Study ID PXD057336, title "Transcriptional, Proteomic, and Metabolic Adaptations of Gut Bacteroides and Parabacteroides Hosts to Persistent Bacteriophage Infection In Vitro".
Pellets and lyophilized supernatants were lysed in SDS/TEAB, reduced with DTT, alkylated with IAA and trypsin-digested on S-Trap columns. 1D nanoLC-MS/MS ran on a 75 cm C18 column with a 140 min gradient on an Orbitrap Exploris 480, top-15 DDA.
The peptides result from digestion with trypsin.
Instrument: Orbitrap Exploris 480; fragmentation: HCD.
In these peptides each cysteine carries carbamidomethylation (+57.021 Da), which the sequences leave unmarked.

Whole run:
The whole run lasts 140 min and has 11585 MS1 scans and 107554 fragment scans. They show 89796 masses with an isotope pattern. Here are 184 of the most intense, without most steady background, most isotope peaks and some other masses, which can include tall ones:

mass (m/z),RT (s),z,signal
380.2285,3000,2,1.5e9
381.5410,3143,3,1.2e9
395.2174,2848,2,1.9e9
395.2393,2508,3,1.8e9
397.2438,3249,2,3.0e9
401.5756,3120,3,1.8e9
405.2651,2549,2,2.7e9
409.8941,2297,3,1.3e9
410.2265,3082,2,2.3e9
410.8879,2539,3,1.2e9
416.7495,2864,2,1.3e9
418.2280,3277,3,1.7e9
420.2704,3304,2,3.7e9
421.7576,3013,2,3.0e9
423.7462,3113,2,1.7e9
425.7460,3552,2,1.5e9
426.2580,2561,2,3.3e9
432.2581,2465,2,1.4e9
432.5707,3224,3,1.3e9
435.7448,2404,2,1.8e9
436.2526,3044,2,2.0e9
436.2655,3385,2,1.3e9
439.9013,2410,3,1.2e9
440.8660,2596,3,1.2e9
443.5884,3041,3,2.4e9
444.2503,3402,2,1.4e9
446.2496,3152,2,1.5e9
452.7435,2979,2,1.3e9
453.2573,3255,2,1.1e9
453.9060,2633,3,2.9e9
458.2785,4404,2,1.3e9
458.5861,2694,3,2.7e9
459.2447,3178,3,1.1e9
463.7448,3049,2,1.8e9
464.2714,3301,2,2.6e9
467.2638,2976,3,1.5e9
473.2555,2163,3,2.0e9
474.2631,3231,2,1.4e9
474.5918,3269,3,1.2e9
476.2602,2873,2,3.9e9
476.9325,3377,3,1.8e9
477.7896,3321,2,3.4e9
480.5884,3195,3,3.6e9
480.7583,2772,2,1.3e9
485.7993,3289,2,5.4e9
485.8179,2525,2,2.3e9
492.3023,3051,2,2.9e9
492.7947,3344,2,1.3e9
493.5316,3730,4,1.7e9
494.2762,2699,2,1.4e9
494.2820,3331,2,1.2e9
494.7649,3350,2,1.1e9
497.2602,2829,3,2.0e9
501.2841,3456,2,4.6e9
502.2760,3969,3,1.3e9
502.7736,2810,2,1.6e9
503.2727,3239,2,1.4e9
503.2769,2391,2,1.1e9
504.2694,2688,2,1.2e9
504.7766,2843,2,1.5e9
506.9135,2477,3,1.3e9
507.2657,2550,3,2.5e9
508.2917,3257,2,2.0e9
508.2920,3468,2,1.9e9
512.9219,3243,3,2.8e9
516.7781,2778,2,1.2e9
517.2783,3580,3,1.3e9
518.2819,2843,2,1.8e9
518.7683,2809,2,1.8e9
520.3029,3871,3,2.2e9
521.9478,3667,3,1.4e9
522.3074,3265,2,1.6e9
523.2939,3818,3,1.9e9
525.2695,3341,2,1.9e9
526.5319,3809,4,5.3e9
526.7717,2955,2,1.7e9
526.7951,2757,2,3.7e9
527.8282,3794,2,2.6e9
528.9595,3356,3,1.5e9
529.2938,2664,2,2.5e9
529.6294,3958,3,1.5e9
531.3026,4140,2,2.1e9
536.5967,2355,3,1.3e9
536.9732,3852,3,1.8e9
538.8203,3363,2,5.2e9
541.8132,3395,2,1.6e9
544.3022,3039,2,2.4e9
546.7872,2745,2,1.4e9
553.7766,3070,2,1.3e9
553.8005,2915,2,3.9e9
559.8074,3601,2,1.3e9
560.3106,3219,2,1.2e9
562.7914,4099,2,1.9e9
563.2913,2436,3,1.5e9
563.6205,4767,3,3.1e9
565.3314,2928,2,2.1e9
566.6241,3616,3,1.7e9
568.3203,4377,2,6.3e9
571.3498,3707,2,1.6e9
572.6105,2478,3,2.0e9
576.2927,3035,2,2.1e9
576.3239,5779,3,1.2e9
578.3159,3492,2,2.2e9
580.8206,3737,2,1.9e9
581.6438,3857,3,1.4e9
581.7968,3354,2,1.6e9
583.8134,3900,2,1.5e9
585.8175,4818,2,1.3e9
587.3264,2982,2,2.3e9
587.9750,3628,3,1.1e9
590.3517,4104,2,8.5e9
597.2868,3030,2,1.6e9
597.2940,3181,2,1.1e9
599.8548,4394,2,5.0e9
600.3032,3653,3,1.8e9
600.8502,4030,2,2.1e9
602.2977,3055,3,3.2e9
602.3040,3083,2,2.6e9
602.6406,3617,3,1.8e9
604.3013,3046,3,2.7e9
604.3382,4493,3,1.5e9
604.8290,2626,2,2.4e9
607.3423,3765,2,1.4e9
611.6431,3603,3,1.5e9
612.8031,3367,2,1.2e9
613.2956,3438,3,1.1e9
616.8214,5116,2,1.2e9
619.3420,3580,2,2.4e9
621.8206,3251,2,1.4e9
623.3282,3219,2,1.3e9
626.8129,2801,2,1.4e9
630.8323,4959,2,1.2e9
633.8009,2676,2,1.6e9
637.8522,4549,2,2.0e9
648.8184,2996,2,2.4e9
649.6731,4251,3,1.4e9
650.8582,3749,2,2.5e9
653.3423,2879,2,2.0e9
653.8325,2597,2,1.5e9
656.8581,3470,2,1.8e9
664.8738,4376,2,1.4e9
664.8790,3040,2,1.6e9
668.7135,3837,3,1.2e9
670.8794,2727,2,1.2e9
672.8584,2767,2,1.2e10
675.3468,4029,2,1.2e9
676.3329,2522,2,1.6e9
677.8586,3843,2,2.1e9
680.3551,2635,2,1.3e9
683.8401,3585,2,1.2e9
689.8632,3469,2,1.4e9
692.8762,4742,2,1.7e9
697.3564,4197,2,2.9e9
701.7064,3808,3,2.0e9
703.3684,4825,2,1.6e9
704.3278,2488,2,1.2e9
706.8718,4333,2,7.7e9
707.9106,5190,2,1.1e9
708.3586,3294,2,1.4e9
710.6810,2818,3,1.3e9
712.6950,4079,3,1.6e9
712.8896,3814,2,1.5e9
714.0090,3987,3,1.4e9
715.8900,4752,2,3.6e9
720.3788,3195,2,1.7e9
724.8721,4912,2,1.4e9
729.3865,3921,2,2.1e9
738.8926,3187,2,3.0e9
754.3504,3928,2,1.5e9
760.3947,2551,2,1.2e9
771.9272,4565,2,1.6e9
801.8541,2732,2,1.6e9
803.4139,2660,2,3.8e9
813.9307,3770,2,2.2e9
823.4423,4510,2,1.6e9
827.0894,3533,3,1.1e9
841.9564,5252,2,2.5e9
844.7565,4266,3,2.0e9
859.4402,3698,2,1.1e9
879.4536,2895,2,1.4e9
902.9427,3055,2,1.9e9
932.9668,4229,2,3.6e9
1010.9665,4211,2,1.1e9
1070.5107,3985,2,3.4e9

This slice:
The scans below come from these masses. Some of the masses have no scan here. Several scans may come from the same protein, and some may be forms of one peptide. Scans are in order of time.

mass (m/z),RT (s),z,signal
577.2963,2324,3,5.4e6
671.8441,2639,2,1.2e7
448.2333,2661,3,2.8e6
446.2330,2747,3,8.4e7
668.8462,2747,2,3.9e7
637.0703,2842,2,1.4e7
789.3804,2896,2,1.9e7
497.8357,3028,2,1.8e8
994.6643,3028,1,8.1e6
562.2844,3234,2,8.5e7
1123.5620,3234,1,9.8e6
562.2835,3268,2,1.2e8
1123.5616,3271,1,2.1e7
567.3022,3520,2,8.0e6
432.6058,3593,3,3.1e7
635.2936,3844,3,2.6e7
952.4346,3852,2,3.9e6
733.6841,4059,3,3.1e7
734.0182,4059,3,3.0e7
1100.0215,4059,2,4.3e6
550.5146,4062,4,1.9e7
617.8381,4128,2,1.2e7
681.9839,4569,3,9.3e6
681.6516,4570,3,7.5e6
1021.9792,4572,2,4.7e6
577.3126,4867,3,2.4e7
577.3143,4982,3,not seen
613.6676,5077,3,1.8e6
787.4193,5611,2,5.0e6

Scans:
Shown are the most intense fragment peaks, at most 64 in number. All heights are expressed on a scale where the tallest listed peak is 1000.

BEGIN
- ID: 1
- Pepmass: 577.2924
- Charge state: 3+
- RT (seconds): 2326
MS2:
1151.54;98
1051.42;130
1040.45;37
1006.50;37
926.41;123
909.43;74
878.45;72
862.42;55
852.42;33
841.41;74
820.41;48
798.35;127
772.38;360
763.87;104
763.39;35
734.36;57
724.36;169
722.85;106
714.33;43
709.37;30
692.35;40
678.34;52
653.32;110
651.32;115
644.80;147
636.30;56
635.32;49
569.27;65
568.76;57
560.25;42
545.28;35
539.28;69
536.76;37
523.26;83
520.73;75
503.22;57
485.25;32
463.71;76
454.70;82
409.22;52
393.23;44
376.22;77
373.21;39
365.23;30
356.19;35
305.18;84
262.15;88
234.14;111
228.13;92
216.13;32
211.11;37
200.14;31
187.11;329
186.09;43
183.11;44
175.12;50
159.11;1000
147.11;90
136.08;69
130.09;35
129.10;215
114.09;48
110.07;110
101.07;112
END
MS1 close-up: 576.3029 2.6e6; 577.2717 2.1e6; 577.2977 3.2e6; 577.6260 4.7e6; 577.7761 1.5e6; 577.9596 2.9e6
Ranking: no peptide assigned
Several fragments fit a peptide of similar m/z: LNQM[+15.9949]QNFSR, 2+, precursor 577.27. Ions: 175.12 y1+ | 228.13 b2+ | 262.15 y2+ | 356.19 b3+ | 409.22 y3+ | 523.26 y4+ | 651.32 y5+ | 798.35 y6+ | 926.41 y7+ | 1040.45 y8+

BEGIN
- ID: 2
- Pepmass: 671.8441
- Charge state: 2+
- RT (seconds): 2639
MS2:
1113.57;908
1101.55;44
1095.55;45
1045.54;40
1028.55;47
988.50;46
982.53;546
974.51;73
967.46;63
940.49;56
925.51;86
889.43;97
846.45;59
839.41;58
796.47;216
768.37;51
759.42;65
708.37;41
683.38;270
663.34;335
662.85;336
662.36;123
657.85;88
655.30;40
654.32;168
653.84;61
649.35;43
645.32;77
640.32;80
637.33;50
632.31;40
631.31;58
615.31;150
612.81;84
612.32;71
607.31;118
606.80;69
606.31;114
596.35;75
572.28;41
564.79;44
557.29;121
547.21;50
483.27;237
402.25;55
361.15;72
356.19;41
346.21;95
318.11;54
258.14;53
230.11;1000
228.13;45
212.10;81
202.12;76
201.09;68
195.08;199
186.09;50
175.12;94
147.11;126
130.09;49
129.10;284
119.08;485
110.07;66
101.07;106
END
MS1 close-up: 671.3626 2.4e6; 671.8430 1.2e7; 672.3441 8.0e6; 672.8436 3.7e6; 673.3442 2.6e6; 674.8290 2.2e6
Ranking:
1. TQMGEISIHAQK - 0.99
From: Lysine--tRNA ligase (lysS, A0A414LGS5, Bacteroides intestinalis)
What each peak is: 147.11 y1+ | 346.21 y3+ | 483.27 y4+ | 596.35 y5+ | 683.38 y6+ | 796.47 y7+ | 925.51 y8+ | 982.53 y9+ | 1113.57 y10+ | 557.29 y10++ | 230.11 b2+ | 361.15 b3+ | 547.21 b5+ | 129.10 y1-H2O+ | 130.09 y1-NH3+ | 258.14 y2-NH3+ | 612.32 y11-H2O++ | 612.81 y11-NH3++ | 212.10 b2-H2O+ | 202.12 a2+ | 318.11 internal MGE | 101.07 immonium Q | 110.07 immonium H

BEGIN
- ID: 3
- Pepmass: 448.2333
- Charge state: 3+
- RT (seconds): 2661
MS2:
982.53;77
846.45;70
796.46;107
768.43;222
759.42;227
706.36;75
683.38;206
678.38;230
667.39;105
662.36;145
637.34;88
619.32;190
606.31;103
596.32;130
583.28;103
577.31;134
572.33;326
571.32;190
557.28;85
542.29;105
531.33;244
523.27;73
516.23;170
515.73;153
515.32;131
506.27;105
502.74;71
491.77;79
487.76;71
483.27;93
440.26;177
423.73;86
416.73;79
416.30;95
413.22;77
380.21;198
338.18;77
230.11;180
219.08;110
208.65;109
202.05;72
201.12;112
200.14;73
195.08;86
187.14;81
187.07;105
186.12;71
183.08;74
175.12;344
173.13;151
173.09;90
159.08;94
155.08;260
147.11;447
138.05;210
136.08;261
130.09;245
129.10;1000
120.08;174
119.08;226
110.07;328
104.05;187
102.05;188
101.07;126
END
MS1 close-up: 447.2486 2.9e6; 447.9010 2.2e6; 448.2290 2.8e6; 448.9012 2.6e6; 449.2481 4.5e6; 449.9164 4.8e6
Same neutral mass as scan 2, at another charge and at about the same time. Shared peaks include that scan's b2+, y1+, y4+, y6+, y7+, y9+ and y10++.
Ranking:
1. TQMGEISIHAQK - 0.90
From: Lysine--tRNA ligase (lysS, A0A414LGS5, Bacteroides intestinalis)
What each peak is: 147.11 y1+ | 483.27 y4+ | 683.38 y6+ | 796.46 y7+ | 982.53 y9+ | 491.77 y9++ | 557.28 y10++ | 230.11 b2+ | 129.10 y1-H2O+ | 130.09 y1-NH3+ | 101.07 immonium Q | 102.05 immonium E | 104.05 immonium M | 110.07 immonium H

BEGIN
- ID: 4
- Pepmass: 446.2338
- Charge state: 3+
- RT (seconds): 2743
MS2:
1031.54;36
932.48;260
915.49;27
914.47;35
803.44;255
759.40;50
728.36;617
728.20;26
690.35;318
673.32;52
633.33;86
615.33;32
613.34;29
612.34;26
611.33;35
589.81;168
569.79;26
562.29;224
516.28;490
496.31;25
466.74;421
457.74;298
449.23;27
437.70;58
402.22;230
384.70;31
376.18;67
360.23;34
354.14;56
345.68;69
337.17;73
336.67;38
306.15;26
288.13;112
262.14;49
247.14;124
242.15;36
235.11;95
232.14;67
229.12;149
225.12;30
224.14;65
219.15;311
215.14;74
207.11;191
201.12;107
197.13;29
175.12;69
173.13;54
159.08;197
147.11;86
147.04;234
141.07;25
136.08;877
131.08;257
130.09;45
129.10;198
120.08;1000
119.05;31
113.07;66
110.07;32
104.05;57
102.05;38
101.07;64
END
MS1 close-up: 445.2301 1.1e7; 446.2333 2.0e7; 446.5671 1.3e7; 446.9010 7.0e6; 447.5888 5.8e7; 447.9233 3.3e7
Ranking:
1. ASFVELQDSKGR - 0.99
From: Lysine--tRNA ligase (lysS, A0A414LGS5, Bacteroides intestinalis)
What each peak is: 175.12 y1+ | 232.14 y2+ | 360.23 y3+ | 224.14 y4++ | 562.29 y5+ | 690.35 y6+ | 345.68 y6++ | 803.44 y7+ | 402.22 y7++ | 932.48 y8+ | 466.74 y8++ | 1031.54 y9+ | 516.28 y9++ | 589.81 y10++ | 633.33 y11++ | 159.08 b2+ | 673.32 y6-NH3+ | 336.67 y6-H2O++ | 337.17 y6-NH3++ | 914.47 y8-H2O+ | 457.74 y8-H2O++ | 141.07 b2-H2O+ | 288.13 b3-H2O+ | 131.08 a2+ | 201.12 internal VE-CO | 207.11 internal SF-CO | 219.15 internal FV-CO | 229.12 internal VE | 235.11 internal SF | 242.15 internal LQ | 247.14 internal FV | 376.18 internal FVE | 101.07 immonium Q | 102.05 immonium E | 120.08 immonium F

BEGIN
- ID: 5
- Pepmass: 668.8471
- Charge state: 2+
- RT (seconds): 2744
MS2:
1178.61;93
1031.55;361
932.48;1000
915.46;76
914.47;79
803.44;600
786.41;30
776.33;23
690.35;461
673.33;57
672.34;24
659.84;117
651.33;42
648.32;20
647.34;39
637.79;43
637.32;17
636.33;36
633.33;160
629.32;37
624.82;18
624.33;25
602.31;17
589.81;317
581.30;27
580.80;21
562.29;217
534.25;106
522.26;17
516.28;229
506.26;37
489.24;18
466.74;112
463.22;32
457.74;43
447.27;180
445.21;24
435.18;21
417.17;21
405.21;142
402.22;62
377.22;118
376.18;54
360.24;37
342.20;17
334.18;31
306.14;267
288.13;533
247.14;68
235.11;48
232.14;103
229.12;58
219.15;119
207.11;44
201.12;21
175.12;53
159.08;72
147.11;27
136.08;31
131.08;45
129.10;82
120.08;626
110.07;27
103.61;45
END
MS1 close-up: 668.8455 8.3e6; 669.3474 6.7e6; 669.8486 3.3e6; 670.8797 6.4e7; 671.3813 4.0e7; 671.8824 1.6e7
Same neutral mass as scan 4, at another charge and at about the same time. The peaks in common include that scan's y7+, y7++, y8+, y8++, y9+, y9++, y10++ and y11++.
Ranking:
1. ASFVELQDSKGR - 0.99
From: Lysine--tRNA ligase (lysS, A0A414LGS5, Bacteroides intestinalis)
What each peak is: 175.12 y1+ | 232.14 y2+ | 360.24 y3+ | 447.27 y4+ | 562.29 y5+ | 690.35 y6+ | 803.44 y7+ | 402.22 y7++ | 932.48 y8+ | 466.74 y8++ | 1031.55 y9+ | 516.28 y9++ | 1178.61 y10+ | 589.81 y10++ | 633.33 y11++ | 159.08 b2+ | 306.14 b3+ | 405.21 b4+ | 534.25 b5+ | 647.34 b6+ | 672.34 y6-H2O+ | 673.33 y6-NH3+ | 786.41 y7-NH3+ | 914.47 y8-H2O+ | 915.46 y8-NH3+ | 457.74 y8-H2O++ | 580.80 y10-H2O++ | 624.33 y11-H2O++ | 624.82 y11-NH3++ | 288.13 b3-H2O+ | 629.32 b6-H2O+ | 131.08 a2+ | 377.22 a4+ | 506.26 a5+ | 659.84 precursor-H2O++ | 201.12 internal VE-CO | 207.11 internal SF-CO | 219.15 internal FV-CO | 229.12 internal VE | 235.11 internal SF | 247.14 internal FV | 334.18 internal SFV | 342.20 internal VEL | 376.18 internal FVE | 463.22 internal SFVE | 120.08 immonium F | 581.30 y10-H2O++ M+1

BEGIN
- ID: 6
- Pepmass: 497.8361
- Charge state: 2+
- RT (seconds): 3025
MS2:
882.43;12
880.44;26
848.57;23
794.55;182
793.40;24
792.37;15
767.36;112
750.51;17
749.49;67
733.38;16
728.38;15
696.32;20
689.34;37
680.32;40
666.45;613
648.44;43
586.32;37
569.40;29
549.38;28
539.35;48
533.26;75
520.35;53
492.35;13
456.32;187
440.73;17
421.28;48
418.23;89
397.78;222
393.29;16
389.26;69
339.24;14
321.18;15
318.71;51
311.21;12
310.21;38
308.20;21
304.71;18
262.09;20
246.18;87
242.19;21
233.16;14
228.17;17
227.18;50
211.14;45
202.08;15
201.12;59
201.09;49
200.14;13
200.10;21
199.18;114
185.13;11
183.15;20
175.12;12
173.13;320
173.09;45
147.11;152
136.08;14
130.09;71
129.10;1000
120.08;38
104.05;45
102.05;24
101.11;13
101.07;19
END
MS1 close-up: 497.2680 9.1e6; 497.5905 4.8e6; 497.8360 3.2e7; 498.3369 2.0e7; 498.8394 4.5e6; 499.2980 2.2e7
Ranking:
1. SIKPLPIVK - 0.99
From: Lysine--tRNA ligase (lysS, A0A414LGS5, Bacteroides intestinalis)
What each peak is: 147.11 y1+ | 246.18 y2+ | 456.32 y4+ | 569.40 y5+ | 666.45 y6+ | 794.55 y7+ | 397.78 y7++ | 201.12 b2+ | 539.35 b5+ | 318.71 b6++ | 749.49 b7+ | 129.10 y1-H2O+ | 130.09 y1-NH3+ | 389.26 y7-NH3++ | 311.21 b3-H2O+ | 173.13 a2+ | 183.15 internal PL-CO | 211.14 internal PL | 242.19 internal IK | 308.20 internal PLP | 310.21 internal PIV | 339.24 internal IKP | 421.28 internal PLPI | 520.35 internal PLPIV | 101.11 immonium K
Likely also present: LLAYDPSSK, 2+, precursor 497.27. Ions: 227.18 b2+ | 321.18 y3+ | 418.23 y4+ | 533.26 y5+ | 767.36 y7+ | 880.44 y8+

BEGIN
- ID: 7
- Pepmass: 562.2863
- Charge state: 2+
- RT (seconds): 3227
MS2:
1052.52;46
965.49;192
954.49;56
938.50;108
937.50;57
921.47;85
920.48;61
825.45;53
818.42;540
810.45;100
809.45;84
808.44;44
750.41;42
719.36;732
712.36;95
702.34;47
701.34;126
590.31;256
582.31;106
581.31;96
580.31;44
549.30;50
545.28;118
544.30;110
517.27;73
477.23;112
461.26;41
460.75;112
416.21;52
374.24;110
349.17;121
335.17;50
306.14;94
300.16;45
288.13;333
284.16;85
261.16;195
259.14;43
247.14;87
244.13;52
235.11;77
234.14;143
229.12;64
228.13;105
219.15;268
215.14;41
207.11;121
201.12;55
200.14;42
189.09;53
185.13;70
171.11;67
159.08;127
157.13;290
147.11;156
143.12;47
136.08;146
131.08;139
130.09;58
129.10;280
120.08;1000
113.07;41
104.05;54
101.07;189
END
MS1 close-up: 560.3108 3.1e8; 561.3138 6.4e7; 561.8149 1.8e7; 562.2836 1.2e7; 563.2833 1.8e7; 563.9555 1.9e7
Relative to scan 4, the neutral mass is about 213.12 Da lighter. Recurring here: that scan's b2+. Shifted by that mass: that scan's y3+ to 147.11 (y1+ here), y5+ to 349.17 (y3+ here), y6+ to 477.23 (y4+ here), y7+ to 590.31 (y5+ here), y8+ to 719.36 (y6+ here).
Ranking:
1. ASFVELQDSK - 0.99
From: Lysine--tRNA ligase (lysS, A0A414LGS5, Bacteroides intestinalis)
What each peak is: 147.11 y1+ | 234.14 y2+ | 349.17 y3+ | 477.23 y4+ | 590.31 y5+ | 719.36 y6+ | 818.42 y7+ | 965.49 y8+ | 1052.52 y9+ | 159.08 b2+ | 306.14 b3+ | 129.10 y1-H2O+ | 130.09 y1-NH3+ | 701.34 y6-H2O+ | 288.13 b3-H2O+ | 131.08 a2+ | 201.12 internal VE-CO | 207.11 internal SF-CO | 219.15 internal FV-CO | 229.12 internal VE | 235.11 internal SF | 247.14 internal FV | 101.07 immonium Q | 120.08 immonium F

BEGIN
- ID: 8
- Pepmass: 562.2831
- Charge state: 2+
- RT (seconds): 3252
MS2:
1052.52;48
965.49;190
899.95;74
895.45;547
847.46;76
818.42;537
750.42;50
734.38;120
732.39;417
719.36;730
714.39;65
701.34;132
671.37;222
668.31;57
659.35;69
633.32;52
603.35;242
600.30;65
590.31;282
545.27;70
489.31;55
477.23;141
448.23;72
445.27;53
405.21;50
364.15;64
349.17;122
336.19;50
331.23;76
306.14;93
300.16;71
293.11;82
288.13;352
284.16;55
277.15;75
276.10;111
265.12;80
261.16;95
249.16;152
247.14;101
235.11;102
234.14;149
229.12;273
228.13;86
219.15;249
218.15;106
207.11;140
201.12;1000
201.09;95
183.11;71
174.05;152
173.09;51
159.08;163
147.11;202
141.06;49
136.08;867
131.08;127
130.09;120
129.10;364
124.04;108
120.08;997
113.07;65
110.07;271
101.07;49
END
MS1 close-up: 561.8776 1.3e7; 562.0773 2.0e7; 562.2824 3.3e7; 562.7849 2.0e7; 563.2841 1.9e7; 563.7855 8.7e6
The same precursor as scan 7 and at about the same time. The peaks in common include that scan's y2+, y3+, y4+, y5+, y6+, y7+, y8+ and y9+.
Ranking:
1. ASFVELQDSK - 0.99
From: Lysine--tRNA ligase (lysS, A0A414LGS5, Bacteroides intestinalis)
What each peak is: 147.11 y1+ | 234.14 y2+ | 349.17 y3+ | 477.23 y4+ | 590.31 y5+ | 719.36 y6+ | 818.42 y7+ | 965.49 y8+ | 1052.52 y9+ | 159.08 b2+ | 306.14 b3+ | 405.21 b4+ | 129.10 y1-H2O+ | 130.09 y1-NH3+ | 701.34 y6-H2O+ | 141.06 b2-H2O+ | 288.13 b3-H2O+ | 131.08 a2+ | 101.07 immonium Q | 120.08 immonium F
Likely also present: DLYENSALAK, 2+, precursor 562.28. Ions: 218.15 y2+ | 229.12 b2+ | 331.23 y3+ | 603.35 y6+ | 732.39 y7+ | 895.45 y8+

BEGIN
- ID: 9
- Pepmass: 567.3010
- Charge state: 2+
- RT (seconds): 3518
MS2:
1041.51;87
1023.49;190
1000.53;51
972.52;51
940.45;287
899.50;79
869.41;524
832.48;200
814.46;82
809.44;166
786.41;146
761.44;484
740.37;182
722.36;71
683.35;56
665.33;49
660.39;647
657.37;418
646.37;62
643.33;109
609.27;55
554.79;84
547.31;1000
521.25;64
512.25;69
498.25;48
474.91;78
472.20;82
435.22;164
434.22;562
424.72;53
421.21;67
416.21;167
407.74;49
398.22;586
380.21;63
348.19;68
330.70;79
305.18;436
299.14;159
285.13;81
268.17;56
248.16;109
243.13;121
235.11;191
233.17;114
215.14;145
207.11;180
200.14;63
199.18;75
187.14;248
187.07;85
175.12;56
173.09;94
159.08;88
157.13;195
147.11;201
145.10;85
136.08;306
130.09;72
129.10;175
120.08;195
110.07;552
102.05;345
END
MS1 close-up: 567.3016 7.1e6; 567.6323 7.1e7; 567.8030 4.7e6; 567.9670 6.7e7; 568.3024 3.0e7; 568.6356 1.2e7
Ranking:
1. YAIEQKEPR - 0.45
2. SFIEPGNTLR - 0.20
From: Pectate lyase (B5E52_00175, A0A1Y4VXW2, Bacteroides xylanisolvens), if the peptide is right
What each peak is (first sequence): 175.12 y1+ | 657.37 y5+ | 786.41 y6+ | 899.50 y7+ | 235.11 b2+ | 348.19 b3+ | 207.11 a2+ | 102.05 immonium E | 136.08 immonium Y
Likely also present: LFHPSTGEATLIEGTK, 3+, precursor 567.63. Ions: 147.11 y1+ | 248.16 y2+ | 305.18 y3+ | 398.22 b3+ | 434.22 y4+ | 547.31 y5+ | 660.39 y6+ | 683.35 b6+ | 740.37 b7+ | 761.44 y7+ | 832.48 y8+ | 869.41 b8+ | 940.45 b9+ | 1041.51 b10+

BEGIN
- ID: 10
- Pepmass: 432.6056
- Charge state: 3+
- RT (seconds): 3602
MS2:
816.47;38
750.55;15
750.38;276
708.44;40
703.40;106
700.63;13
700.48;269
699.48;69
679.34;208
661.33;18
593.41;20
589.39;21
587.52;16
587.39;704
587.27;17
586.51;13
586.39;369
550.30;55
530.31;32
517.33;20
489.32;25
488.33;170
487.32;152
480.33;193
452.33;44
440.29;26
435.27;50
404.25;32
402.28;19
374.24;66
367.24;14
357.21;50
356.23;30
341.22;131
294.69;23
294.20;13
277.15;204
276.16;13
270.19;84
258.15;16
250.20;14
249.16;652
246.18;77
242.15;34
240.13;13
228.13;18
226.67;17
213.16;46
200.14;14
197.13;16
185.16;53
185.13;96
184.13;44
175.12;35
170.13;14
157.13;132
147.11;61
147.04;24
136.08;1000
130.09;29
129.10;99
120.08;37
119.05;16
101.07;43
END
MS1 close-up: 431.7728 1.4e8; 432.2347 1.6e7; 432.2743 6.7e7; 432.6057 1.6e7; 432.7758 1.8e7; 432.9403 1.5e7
Ranking:
1. RLPILDAIKEK - 0.90
From: Lysine--tRNA ligase (lysS, A0A414LGS5, Bacteroides intestinalis)
What each peak is: 147.11 y1+ | 276.16 y2+ | 404.25 y3+ | 517.33 y4+ | 294.69 y5++ | 703.40 y6+ | 816.47 y7+ | 270.19 b2+ | 367.24 b3+ | 184.13 b3++ | 480.33 b4+ | 593.41 b5+ | 708.44 b6+ | 129.10 y1-H2O+ | 130.09 y1-NH3+ | 258.15 y2-H2O+ | 175.12 b3-H2O++ | 452.33 a4+
Likely also present: IAEDFLR, 2+, precursor 432.23. Ions: 185.13 b2+ | 435.27 y3+ | 550.30 y4+ | 679.34 y5+ | 750.38 y6+

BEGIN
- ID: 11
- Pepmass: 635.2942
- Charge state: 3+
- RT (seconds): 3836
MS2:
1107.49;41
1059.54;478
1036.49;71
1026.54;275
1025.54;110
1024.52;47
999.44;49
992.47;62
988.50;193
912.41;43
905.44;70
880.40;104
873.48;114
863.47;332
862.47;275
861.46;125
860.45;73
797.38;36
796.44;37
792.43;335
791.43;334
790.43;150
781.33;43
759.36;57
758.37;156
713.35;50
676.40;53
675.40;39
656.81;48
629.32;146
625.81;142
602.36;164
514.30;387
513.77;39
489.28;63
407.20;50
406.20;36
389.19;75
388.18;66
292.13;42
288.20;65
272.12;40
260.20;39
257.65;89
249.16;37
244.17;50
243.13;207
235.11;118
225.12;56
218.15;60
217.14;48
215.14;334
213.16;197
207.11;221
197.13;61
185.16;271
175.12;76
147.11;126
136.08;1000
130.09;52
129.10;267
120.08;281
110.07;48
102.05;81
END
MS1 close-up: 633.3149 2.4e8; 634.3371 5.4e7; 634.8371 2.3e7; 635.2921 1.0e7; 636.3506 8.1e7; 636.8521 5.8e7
Ranking:
1. YKDGVAYDSFEDPELR - 0.99
From: Lysine--tRNA ligase (lysS, A0A414LGS5, Bacteroides intestinalis)
What each peak is: 175.12 y1+ | 288.20 y2+ | 514.30 y4+ | 257.65 y4++ | 629.32 y5+ | 758.37 y6+ | 905.44 y7+ | 992.47 y8+ | 1107.49 y9+ | 797.38 b7+ | 912.41 b8+ | 999.44 b9+ | 272.12 internal DGV | 102.05 immonium E | 120.08 immonium F | 136.08 immonium Y

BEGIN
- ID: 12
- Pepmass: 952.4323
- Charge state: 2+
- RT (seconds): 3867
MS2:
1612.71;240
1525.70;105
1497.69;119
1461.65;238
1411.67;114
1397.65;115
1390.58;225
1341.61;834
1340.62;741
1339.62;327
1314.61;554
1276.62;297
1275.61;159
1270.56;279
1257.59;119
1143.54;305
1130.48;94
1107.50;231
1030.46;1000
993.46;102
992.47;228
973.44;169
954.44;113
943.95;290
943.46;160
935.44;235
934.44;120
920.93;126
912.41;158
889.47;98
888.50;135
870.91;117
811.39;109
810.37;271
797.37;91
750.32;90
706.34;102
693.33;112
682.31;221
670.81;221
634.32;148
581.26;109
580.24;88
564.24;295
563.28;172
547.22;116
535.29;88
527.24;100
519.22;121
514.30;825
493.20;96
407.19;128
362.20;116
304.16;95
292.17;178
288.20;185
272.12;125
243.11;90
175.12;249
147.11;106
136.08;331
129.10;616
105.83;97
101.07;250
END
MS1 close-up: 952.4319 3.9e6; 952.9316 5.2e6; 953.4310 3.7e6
Same neutral mass as scan 11, at another charge. The peaks in common include scan 11's b7+, b8+, y1+, y2+, y4+, y8+ and y9+.
Ranking:
1. YKDGVAYDSFEDPELR - 0.90
From: Lysine--tRNA ligase (lysS, A0A414LGS5, Bacteroides intestinalis)
What each peak is: 175.12 y1+ | 288.20 y2+ | 514.30 y4+ | 992.47 y8+ | 1107.50 y9+ | 1270.56 y10+ | 1341.61 y11+ | 1497.69 y13+ | 1612.71 y14+ | 870.91 y15++ | 292.17 b2+ | 407.19 b3+ | 563.28 b5+ | 634.32 b6+ | 797.37 b7+ | 912.41 b8+ | 1390.58 b12+ | 272.12 internal DGV | 136.08 immonium Y

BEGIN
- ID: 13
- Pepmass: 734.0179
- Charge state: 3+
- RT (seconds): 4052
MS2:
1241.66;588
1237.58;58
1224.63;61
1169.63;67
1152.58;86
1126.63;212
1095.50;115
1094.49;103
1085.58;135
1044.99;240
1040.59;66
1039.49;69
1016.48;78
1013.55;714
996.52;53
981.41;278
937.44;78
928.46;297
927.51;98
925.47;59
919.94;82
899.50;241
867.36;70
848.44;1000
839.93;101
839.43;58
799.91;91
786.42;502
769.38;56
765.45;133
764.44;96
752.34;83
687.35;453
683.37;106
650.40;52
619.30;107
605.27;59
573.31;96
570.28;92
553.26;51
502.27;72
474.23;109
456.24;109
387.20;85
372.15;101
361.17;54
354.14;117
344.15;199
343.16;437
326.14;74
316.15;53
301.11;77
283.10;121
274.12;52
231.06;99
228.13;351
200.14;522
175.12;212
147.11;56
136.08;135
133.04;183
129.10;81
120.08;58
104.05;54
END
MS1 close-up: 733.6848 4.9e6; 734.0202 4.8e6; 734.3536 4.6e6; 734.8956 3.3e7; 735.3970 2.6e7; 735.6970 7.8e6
Ranking:
1. DDICPGEDKELYNTVFKR picked at isotope +1 - 0.99
From: Lysine--tRNA ligase (lysS, A0A414LGS5, Bacteroides intestinalis)
What each peak is: 175.12 y1+ | 650.40 y5+ | 764.44 y6+ | 927.51 y7+ | 1040.59 y8+ | 1169.63 y9+ | 799.91 y13++ | 848.44 y14++ | 928.46 y15++ | 619.30 y15+++ | 231.06 b2+ | 344.15 b3+ | 839.43 y14-H2O++ | 839.93 y14-NH3++ | 919.94 y15-NH3++ | 326.14 b3-H2O+ | 316.15 a3+ | 120.08 immonium F | 133.04 immonium C(cam) | 136.08 immonium Y | 765.45 y6+ M+1

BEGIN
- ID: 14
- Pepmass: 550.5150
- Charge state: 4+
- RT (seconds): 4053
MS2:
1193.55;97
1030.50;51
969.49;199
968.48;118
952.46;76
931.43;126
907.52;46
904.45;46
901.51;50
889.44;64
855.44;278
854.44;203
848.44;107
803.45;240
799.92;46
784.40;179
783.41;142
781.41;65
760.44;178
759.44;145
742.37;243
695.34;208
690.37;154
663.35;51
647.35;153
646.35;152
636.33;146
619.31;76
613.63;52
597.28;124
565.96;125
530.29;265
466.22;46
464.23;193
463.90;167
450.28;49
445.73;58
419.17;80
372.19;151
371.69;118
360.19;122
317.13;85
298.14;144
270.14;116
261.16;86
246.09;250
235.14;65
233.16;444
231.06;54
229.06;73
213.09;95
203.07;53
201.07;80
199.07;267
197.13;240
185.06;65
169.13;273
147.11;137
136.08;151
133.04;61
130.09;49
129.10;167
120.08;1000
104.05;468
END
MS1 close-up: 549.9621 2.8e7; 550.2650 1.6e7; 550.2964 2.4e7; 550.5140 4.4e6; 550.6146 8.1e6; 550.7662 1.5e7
Ranking:
1. DDICPGEDKELYNTVFKR - 0.90
From: Lysine--tRNA ligase (lysS, A0A414LGS5, Bacteroides intestinalis)
What each peak is: 450.28 y3+ | 799.92 y13++ | 848.44 y14++ | 565.96 y14+++ | 619.31 y15+++ | 695.34 y17+++ | 231.06 b2+ | 203.07 a2+ | 120.08 immonium F | 133.04 immonium C(cam) | 136.08 immonium Y
Likely also present: SFKPSVIFPDPATNK, 3+, precursor 549.96. Ions: 147.11 y1+ | 261.16 y2+ | 530.29 y5+ | 646.35 b6+ | 742.37 y7+ | 759.44 b7+ | 889.44 y8+

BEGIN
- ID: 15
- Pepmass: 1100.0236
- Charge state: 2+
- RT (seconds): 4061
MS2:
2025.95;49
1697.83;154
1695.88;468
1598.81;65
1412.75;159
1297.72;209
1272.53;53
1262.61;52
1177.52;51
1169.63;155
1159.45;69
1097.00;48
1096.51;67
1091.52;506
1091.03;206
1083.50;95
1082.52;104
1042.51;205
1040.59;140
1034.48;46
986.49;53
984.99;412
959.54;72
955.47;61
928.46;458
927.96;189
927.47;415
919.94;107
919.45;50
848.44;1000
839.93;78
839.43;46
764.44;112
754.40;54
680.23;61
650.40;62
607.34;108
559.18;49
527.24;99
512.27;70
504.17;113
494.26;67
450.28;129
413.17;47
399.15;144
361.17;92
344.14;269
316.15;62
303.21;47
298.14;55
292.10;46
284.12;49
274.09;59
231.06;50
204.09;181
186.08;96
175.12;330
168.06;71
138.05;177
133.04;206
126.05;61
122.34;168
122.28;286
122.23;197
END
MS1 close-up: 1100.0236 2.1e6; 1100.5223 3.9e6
Same neutral mass as scan 14, at another charge and at about the same time. Recurring here: that scan's b2+, y3+ and y14++.
Ranking:
1. DDICPGEDKELYNTVFKR - 0.99
From: Lysine--tRNA ligase (lysS, A0A414LGS5, Bacteroides intestinalis)
What each peak is: 175.12 y1+ | 303.21 y2+ | 450.28 y3+ | 650.40 y5+ | 764.44 y6+ | 1040.59 y8+ | 1169.63 y9+ | 1297.72 y10+ | 1412.75 y11+ | 1598.81 y13+ | 1695.88 y14+ | 848.44 y14++ | 928.46 y15++ | 984.99 y16++ | 1042.51 y17++ | 231.06 b2+ | 344.14 b3+ | 504.17 b4+ | 1159.45 b10+ | 1272.53 b11+ | 839.43 y14-H2O++ | 839.93 y14-NH3++ | 919.45 y15-H2O++ | 919.94 y15-NH3++ | 316.15 a3+ | 1091.52 precursor-NH3++ | 284.12 internal PGE | 399.15 internal PGED | 527.24 internal PGEDK | 133.04 immonium C(cam)

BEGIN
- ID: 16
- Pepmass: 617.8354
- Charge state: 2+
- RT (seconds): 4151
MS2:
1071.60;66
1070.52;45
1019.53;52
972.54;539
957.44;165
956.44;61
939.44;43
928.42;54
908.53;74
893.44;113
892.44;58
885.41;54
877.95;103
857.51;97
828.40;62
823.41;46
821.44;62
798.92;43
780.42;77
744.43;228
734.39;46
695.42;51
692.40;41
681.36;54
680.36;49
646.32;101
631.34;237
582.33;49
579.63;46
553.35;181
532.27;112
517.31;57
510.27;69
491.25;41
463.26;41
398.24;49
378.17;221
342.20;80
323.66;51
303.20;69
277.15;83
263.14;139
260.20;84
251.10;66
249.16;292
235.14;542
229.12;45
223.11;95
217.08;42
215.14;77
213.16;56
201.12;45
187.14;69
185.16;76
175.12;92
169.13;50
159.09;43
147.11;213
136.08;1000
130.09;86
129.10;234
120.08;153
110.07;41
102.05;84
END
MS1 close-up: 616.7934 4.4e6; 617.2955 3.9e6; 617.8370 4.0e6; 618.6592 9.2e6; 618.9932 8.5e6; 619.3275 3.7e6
Ranking:
1. YVDLIVNDGVK - 0.99
From: Lysine--tRNA ligase (lysS, A0A414LGS5, Bacteroides intestinalis)
What each peak is: 147.11 y1+ | 303.20 y3+ | 532.27 y5+ | 631.34 y6+ | 744.43 y7+ | 857.51 y8+ | 972.54 y9+ | 1071.60 y10+ | 263.14 b2+ | 378.17 b3+ | 491.25 b4+ | 129.10 y1-H2O+ | 130.09 y1-NH3+ | 235.14 a2+ | 463.26 a4+ | 185.16 internal IV-CO | 201.12 internal DL-CO | 213.16 internal IV | 229.12 internal DL | 342.20 internal DLI | 136.08 immonium Y

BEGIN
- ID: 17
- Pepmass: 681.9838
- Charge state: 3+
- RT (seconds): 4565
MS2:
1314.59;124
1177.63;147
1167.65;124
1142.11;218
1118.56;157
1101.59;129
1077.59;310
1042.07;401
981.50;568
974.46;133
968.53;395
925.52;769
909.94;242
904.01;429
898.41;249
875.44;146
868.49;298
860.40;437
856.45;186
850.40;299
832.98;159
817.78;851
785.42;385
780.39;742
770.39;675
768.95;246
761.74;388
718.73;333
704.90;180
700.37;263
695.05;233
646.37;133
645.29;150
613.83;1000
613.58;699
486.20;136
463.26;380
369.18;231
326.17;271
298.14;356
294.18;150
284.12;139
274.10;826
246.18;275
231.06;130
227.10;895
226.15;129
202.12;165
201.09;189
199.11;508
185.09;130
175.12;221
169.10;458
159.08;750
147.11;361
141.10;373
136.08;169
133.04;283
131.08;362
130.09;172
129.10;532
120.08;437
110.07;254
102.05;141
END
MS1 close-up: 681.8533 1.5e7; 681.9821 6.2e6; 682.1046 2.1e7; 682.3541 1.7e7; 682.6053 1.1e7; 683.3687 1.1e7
Ranking:
1. DDICPGEDKELYNTVFK picked at isotope +1 - 0.90
From: Lysine--tRNA ligase (lysS, A0A414LGS5, Bacteroides intestinalis)
What each peak is: 147.11 y1+ | 294.18 y2+ | 770.39 y13++ | 850.40 y14++ | 231.06 b2+ | 129.10 y1-H2O+ | 130.09 y1-NH3+ | 102.05 immonium E | 120.08 immonium F | 133.04 immonium C(cam) | 136.08 immonium Y

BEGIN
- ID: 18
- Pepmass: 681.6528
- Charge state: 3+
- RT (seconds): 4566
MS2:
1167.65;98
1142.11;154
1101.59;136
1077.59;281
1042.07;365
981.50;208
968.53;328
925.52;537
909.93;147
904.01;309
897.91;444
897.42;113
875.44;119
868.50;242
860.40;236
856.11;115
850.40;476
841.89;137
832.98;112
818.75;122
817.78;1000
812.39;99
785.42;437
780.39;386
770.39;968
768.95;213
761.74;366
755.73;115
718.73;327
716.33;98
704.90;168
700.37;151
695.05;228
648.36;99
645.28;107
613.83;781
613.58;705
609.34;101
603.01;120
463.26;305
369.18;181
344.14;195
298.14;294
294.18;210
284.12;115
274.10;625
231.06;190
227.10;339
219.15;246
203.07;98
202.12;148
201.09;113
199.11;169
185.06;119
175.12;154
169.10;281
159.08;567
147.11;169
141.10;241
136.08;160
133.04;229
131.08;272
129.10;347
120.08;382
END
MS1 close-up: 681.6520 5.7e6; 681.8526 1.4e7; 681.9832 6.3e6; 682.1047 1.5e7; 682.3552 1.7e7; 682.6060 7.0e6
Compared with scan 14, this peptide measures about 156.09 Da lighter. The peaks in common include that scan's b2+. Shifted by that mass, divided by the ion's charge: that scan's y3+ to 294.18 (y2+ here), y14++ to 770.39 (y13++ here).
Ranking:
1. DDICPGEDKELYNTVFK - 0.90
From: Lysine--tRNA ligase (lysS, A0A414LGS5, Bacteroides intestinalis)
What each peak is: 147.11 y1+ | 294.18 y2+ | 770.39 y13++ | 850.40 y14++ | 231.06 b2+ | 344.14 b3+ | 129.10 y1-H2O+ | 841.89 y14-NH3++ | 203.07 a2+ | 120.08 immonium F | 133.04 immonium C(cam) | 136.08 immonium Y
Likely also present: TGDPAEAFEAAQKLQELPKNSNPIR, 4+, precursor 681.85. Ions: 159.08 b2+ | 175.12 y1+ | 274.10 b3+ | 700.37 y6+ | 925.52 y8+ | 1167.65 y10+

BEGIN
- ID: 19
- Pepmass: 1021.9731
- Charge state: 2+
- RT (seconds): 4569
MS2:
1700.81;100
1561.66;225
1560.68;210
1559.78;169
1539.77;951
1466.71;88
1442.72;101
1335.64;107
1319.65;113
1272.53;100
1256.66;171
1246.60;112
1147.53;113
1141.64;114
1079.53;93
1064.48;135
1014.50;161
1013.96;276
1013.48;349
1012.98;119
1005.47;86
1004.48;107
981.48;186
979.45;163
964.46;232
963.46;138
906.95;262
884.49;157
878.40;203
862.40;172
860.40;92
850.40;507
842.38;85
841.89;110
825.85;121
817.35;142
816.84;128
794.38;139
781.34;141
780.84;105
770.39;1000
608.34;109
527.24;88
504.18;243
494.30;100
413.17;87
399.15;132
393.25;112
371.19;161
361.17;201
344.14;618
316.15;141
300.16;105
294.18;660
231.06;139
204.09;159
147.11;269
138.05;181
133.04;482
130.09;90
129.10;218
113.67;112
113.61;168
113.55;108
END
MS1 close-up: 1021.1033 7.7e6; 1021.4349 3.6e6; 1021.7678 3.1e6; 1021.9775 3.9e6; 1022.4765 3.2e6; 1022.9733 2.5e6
The same neutral mass as scan 18, at another charge and at about the same time. Shared peaks include scan 18's b2+, b3+, y1+, y2+, y13++ and y14++.
Ranking:
1. DDICPGEDKELYNTVFK - 0.99
From: Lysine--tRNA ligase (lysS, A0A414LGS5, Bacteroides intestinalis)
What each peak is: 147.11 y1+ | 294.18 y2+ | 393.25 y3+ | 494.30 y4+ | 608.34 y5+ | 884.49 y7+ | 1256.66 y10+ | 1442.72 y12+ | 1539.77 y13+ | 770.39 y13++ | 850.40 y14++ | 906.95 y15++ | 964.46 y16++ | 231.06 b2+ | 344.14 b3+ | 504.18 b4+ | 1272.53 b11+ | 825.85 b14++ | 129.10 y1-H2O+ | 130.09 y1-NH3+ | 841.89 y14-NH3++ | 816.84 b14-H2O++ | 316.15 a3+ | 399.15 internal PGED | 527.24 internal PGEDK | 133.04 immonium C(cam) | 817.35 b14-H2O++ M+1

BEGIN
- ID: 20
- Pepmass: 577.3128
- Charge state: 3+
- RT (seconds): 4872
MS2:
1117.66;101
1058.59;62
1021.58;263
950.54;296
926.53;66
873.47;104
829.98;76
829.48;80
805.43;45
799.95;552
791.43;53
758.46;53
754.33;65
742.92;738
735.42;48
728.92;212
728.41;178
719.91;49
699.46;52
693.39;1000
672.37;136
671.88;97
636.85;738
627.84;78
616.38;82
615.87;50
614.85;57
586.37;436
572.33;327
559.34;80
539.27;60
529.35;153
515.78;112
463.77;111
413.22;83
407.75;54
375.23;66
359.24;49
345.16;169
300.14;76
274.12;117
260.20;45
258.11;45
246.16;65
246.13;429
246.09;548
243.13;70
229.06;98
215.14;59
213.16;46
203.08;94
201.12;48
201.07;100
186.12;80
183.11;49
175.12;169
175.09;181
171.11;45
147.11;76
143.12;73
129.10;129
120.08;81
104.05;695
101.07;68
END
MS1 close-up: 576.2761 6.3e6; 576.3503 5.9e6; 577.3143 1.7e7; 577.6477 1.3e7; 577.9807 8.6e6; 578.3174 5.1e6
Ranking:
1. MNVLELSEQEIIRR - 0.99
From: Lysine--tRNA ligase (lysS, A0A414LGS5, Bacteroides intestinalis)
What each peak is: 175.12 y1+ | 407.75 y6++ | 515.78 y8++ | 572.33 y9++ | 636.85 y10++ | 693.39 y11++ | 742.92 y12++ | 799.95 y13++ | 246.09 b2+ | 345.16 b3+ | 627.84 y10-H2O++ | 791.43 y13-NH3++ | 229.06 b2-NH3+ | 183.11 internal LS-H2O | 201.12 internal LS | 213.16 internal VL | 215.14 internal LE-CO | 243.13 internal LE | 258.11 internal EQ | 101.07 immonium Q | 104.05 immonium M

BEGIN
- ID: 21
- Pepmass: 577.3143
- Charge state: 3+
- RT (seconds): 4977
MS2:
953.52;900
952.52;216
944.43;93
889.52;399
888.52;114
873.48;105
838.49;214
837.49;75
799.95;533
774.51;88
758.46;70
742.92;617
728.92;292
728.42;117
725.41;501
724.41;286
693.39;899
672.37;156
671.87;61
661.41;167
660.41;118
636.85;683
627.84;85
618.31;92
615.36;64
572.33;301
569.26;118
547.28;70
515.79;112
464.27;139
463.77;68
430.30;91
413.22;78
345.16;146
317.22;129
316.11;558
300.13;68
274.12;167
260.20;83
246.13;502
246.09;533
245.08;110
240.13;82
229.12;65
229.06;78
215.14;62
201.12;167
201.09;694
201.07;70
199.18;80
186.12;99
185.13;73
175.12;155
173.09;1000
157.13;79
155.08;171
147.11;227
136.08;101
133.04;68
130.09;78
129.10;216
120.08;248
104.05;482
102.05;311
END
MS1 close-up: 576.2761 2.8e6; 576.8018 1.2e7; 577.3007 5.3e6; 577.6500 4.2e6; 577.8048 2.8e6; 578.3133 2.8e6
The same precursor as scan 20, but 2 min later. The peaks in common include that scan's b3+, y1+, y8++, y9++, y10++, y11++, y12++ and y13++.
Ranking:
1. MNVLELSEQEIIRR - 0.99
From: Lysine--tRNA ligase (lysS, A0A414LGS5, Bacteroides intestinalis)
What each peak is: 175.12 y1+ | 515.79 y8++ | 572.33 y9++ | 636.85 y10++ | 693.39 y11++ | 742.92 y12++ | 799.95 y13++ | 246.09 b2+ | 345.16 b3+ | 627.84 y10-H2O++ | 229.06 b2-NH3+ | 102.05 immonium E | 104.05 immonium M
Likely also present: AEDLFM[+15.9949]LGIK, 2+, precursor 576.80. Ions: 147.11 y1+ | 201.09 b2+ | 260.20 y2+ | 316.11 b3+ | 317.22 y3+ | 430.30 y4+ | 724.41 y6+ | 837.49 y7+ | 952.52 y8+

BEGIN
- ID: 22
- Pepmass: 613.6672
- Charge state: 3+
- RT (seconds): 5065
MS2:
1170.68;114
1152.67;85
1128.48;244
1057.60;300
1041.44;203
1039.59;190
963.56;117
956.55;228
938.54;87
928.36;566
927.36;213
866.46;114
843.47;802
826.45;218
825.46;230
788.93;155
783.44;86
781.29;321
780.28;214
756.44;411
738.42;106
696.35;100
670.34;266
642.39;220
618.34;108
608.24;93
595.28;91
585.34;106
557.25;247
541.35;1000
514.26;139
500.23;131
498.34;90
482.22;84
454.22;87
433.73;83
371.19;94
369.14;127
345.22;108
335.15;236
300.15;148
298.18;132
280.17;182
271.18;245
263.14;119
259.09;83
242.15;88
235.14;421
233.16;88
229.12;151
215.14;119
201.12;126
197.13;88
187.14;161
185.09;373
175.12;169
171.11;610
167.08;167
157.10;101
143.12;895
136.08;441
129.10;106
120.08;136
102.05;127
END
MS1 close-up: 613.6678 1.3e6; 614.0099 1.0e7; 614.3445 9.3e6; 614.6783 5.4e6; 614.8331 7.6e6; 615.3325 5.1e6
Ranking:
1. YVDLIVNDGVKDTFLK - 0.60
From: Lysine--tRNA ligase (lysS, A0A414LGS5, Bacteroides intestinalis), if the peptide is right
What each peak is: 618.34 y11++ | 788.93 y14++ | 263.14 b2+ | 129.10 y1-H2O+ | 235.14 a2+ | 120.08 immonium F | 136.08 immonium Y
Likely also present: AVEEGAIITLSNTPVAVR, 3+, precursor 614.01. Ions: 171.11 b2+ | 175.12 y1+ | 300.15 b3+ | 345.22 y3+ | 541.35 y5+ | 557.25 b6+ | 642.39 y6+ | 670.34 b7+ | 756.44 y7+ | 843.47 y8+ | 956.55 y9+ | 1057.60 y10+ | 1170.68 y11+

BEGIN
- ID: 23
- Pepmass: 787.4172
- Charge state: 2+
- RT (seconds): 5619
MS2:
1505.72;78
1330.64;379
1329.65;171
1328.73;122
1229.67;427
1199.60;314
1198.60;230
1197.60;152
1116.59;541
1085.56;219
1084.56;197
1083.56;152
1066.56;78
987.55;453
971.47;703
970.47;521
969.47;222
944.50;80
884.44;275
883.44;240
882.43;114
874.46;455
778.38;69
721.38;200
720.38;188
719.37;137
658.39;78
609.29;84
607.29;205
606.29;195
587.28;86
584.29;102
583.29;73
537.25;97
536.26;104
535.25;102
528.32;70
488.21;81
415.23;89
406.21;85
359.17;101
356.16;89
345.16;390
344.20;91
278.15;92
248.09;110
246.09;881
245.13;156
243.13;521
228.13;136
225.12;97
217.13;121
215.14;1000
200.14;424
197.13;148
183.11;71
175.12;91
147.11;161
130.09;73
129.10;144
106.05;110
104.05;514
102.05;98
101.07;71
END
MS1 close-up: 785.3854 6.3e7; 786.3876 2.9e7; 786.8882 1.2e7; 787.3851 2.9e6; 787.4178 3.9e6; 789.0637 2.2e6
Against scan 20, the neutral mass is about 156.10 Da lighter. Shared peaks include that scan's b2+, b3+ and y1+.
Ranking:
1. MNVLELSEQEIIR - 0.99
From: Lysine--tRNA ligase (lysS, A0A414LGS5, Bacteroides intestinalis)
What each peak is: 175.12 y1+ | 874.46 y7+ | 987.55 y8+ | 1116.59 y9+ | 1229.67 y10+ | 1328.73 y11+ | 246.09 b2+ | 345.16 b3+ | 587.28 b5+ | 101.07 immonium Q | 102.05 immonium E | 104.05 immonium M

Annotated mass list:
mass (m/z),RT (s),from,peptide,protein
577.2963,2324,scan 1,unknown,-
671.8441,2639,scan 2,TQMGEISIHAQK,lysS
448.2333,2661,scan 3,TQMGEISIHAQK,lysS
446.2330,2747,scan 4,ASFVELQDSKGR,lysS
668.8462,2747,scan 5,ASFVELQDSKGR,lysS
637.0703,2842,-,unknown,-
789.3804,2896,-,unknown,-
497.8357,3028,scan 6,SIKPLPIVK,lysS
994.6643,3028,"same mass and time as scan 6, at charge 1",SIKPLPIVK,lysS
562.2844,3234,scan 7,ASFVELQDSK,lysS
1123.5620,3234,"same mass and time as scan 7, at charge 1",ASFVELQDSK,lysS
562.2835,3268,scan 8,ASFVELQDSK,lysS
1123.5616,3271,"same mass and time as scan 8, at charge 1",ASFVELQDSK,lysS
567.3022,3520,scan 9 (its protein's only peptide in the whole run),YAIEQKEPR (only a guess),"Pectate lyase (A0A1Y4VXW2), if the peptide is right (rests on one peptide)"
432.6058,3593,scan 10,RLPILDAIKEK,lysS
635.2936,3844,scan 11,YKDGVAYDSFEDPELR,lysS
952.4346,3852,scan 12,YKDGVAYDSFEDPELR,lysS
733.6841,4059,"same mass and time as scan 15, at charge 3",DDICPGEDKELYNTVFKR,lysS
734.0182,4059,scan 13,DDICPGEDKELYNTVFKR picked at isotope +1,lysS
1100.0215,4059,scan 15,DDICPGEDKELYNTVFKR,lysS
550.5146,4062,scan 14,DDICPGEDKELYNTVFKR,lysS
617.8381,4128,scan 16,YVDLIVNDGVK,lysS
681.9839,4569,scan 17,DDICPGEDKELYNTVFK picked at isotope +1,lysS
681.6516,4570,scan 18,DDICPGEDKELYNTVFK,lysS
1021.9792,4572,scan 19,DDICPGEDKELYNTVFK,lysS
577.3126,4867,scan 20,MNVLELSEQEIIRR,lysS
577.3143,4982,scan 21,MNVLELSEQEIIRR,lysS
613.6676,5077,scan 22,YVDLIVNDGVKDTFLK (uncertain),"lysS, if the peptide is right"
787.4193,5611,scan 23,MNVLELSEQEIIR,lysS

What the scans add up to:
- Scans 2, 3, 4, 5, 6, 7, 8, 10, 11, 12, 13, 14, 15, 16, 17, 18, 19, 20, 21 and 23: 11 peptides of Lysine--tRNA ligase (lysS, A0A414LGS5, Bacteroides intestinalis). These scans cover residues 1-14, 70-81, 89-106, 123-134, 141-165, 170-180 and 325-335 of its 576 residues. Scan 22 may belong here too.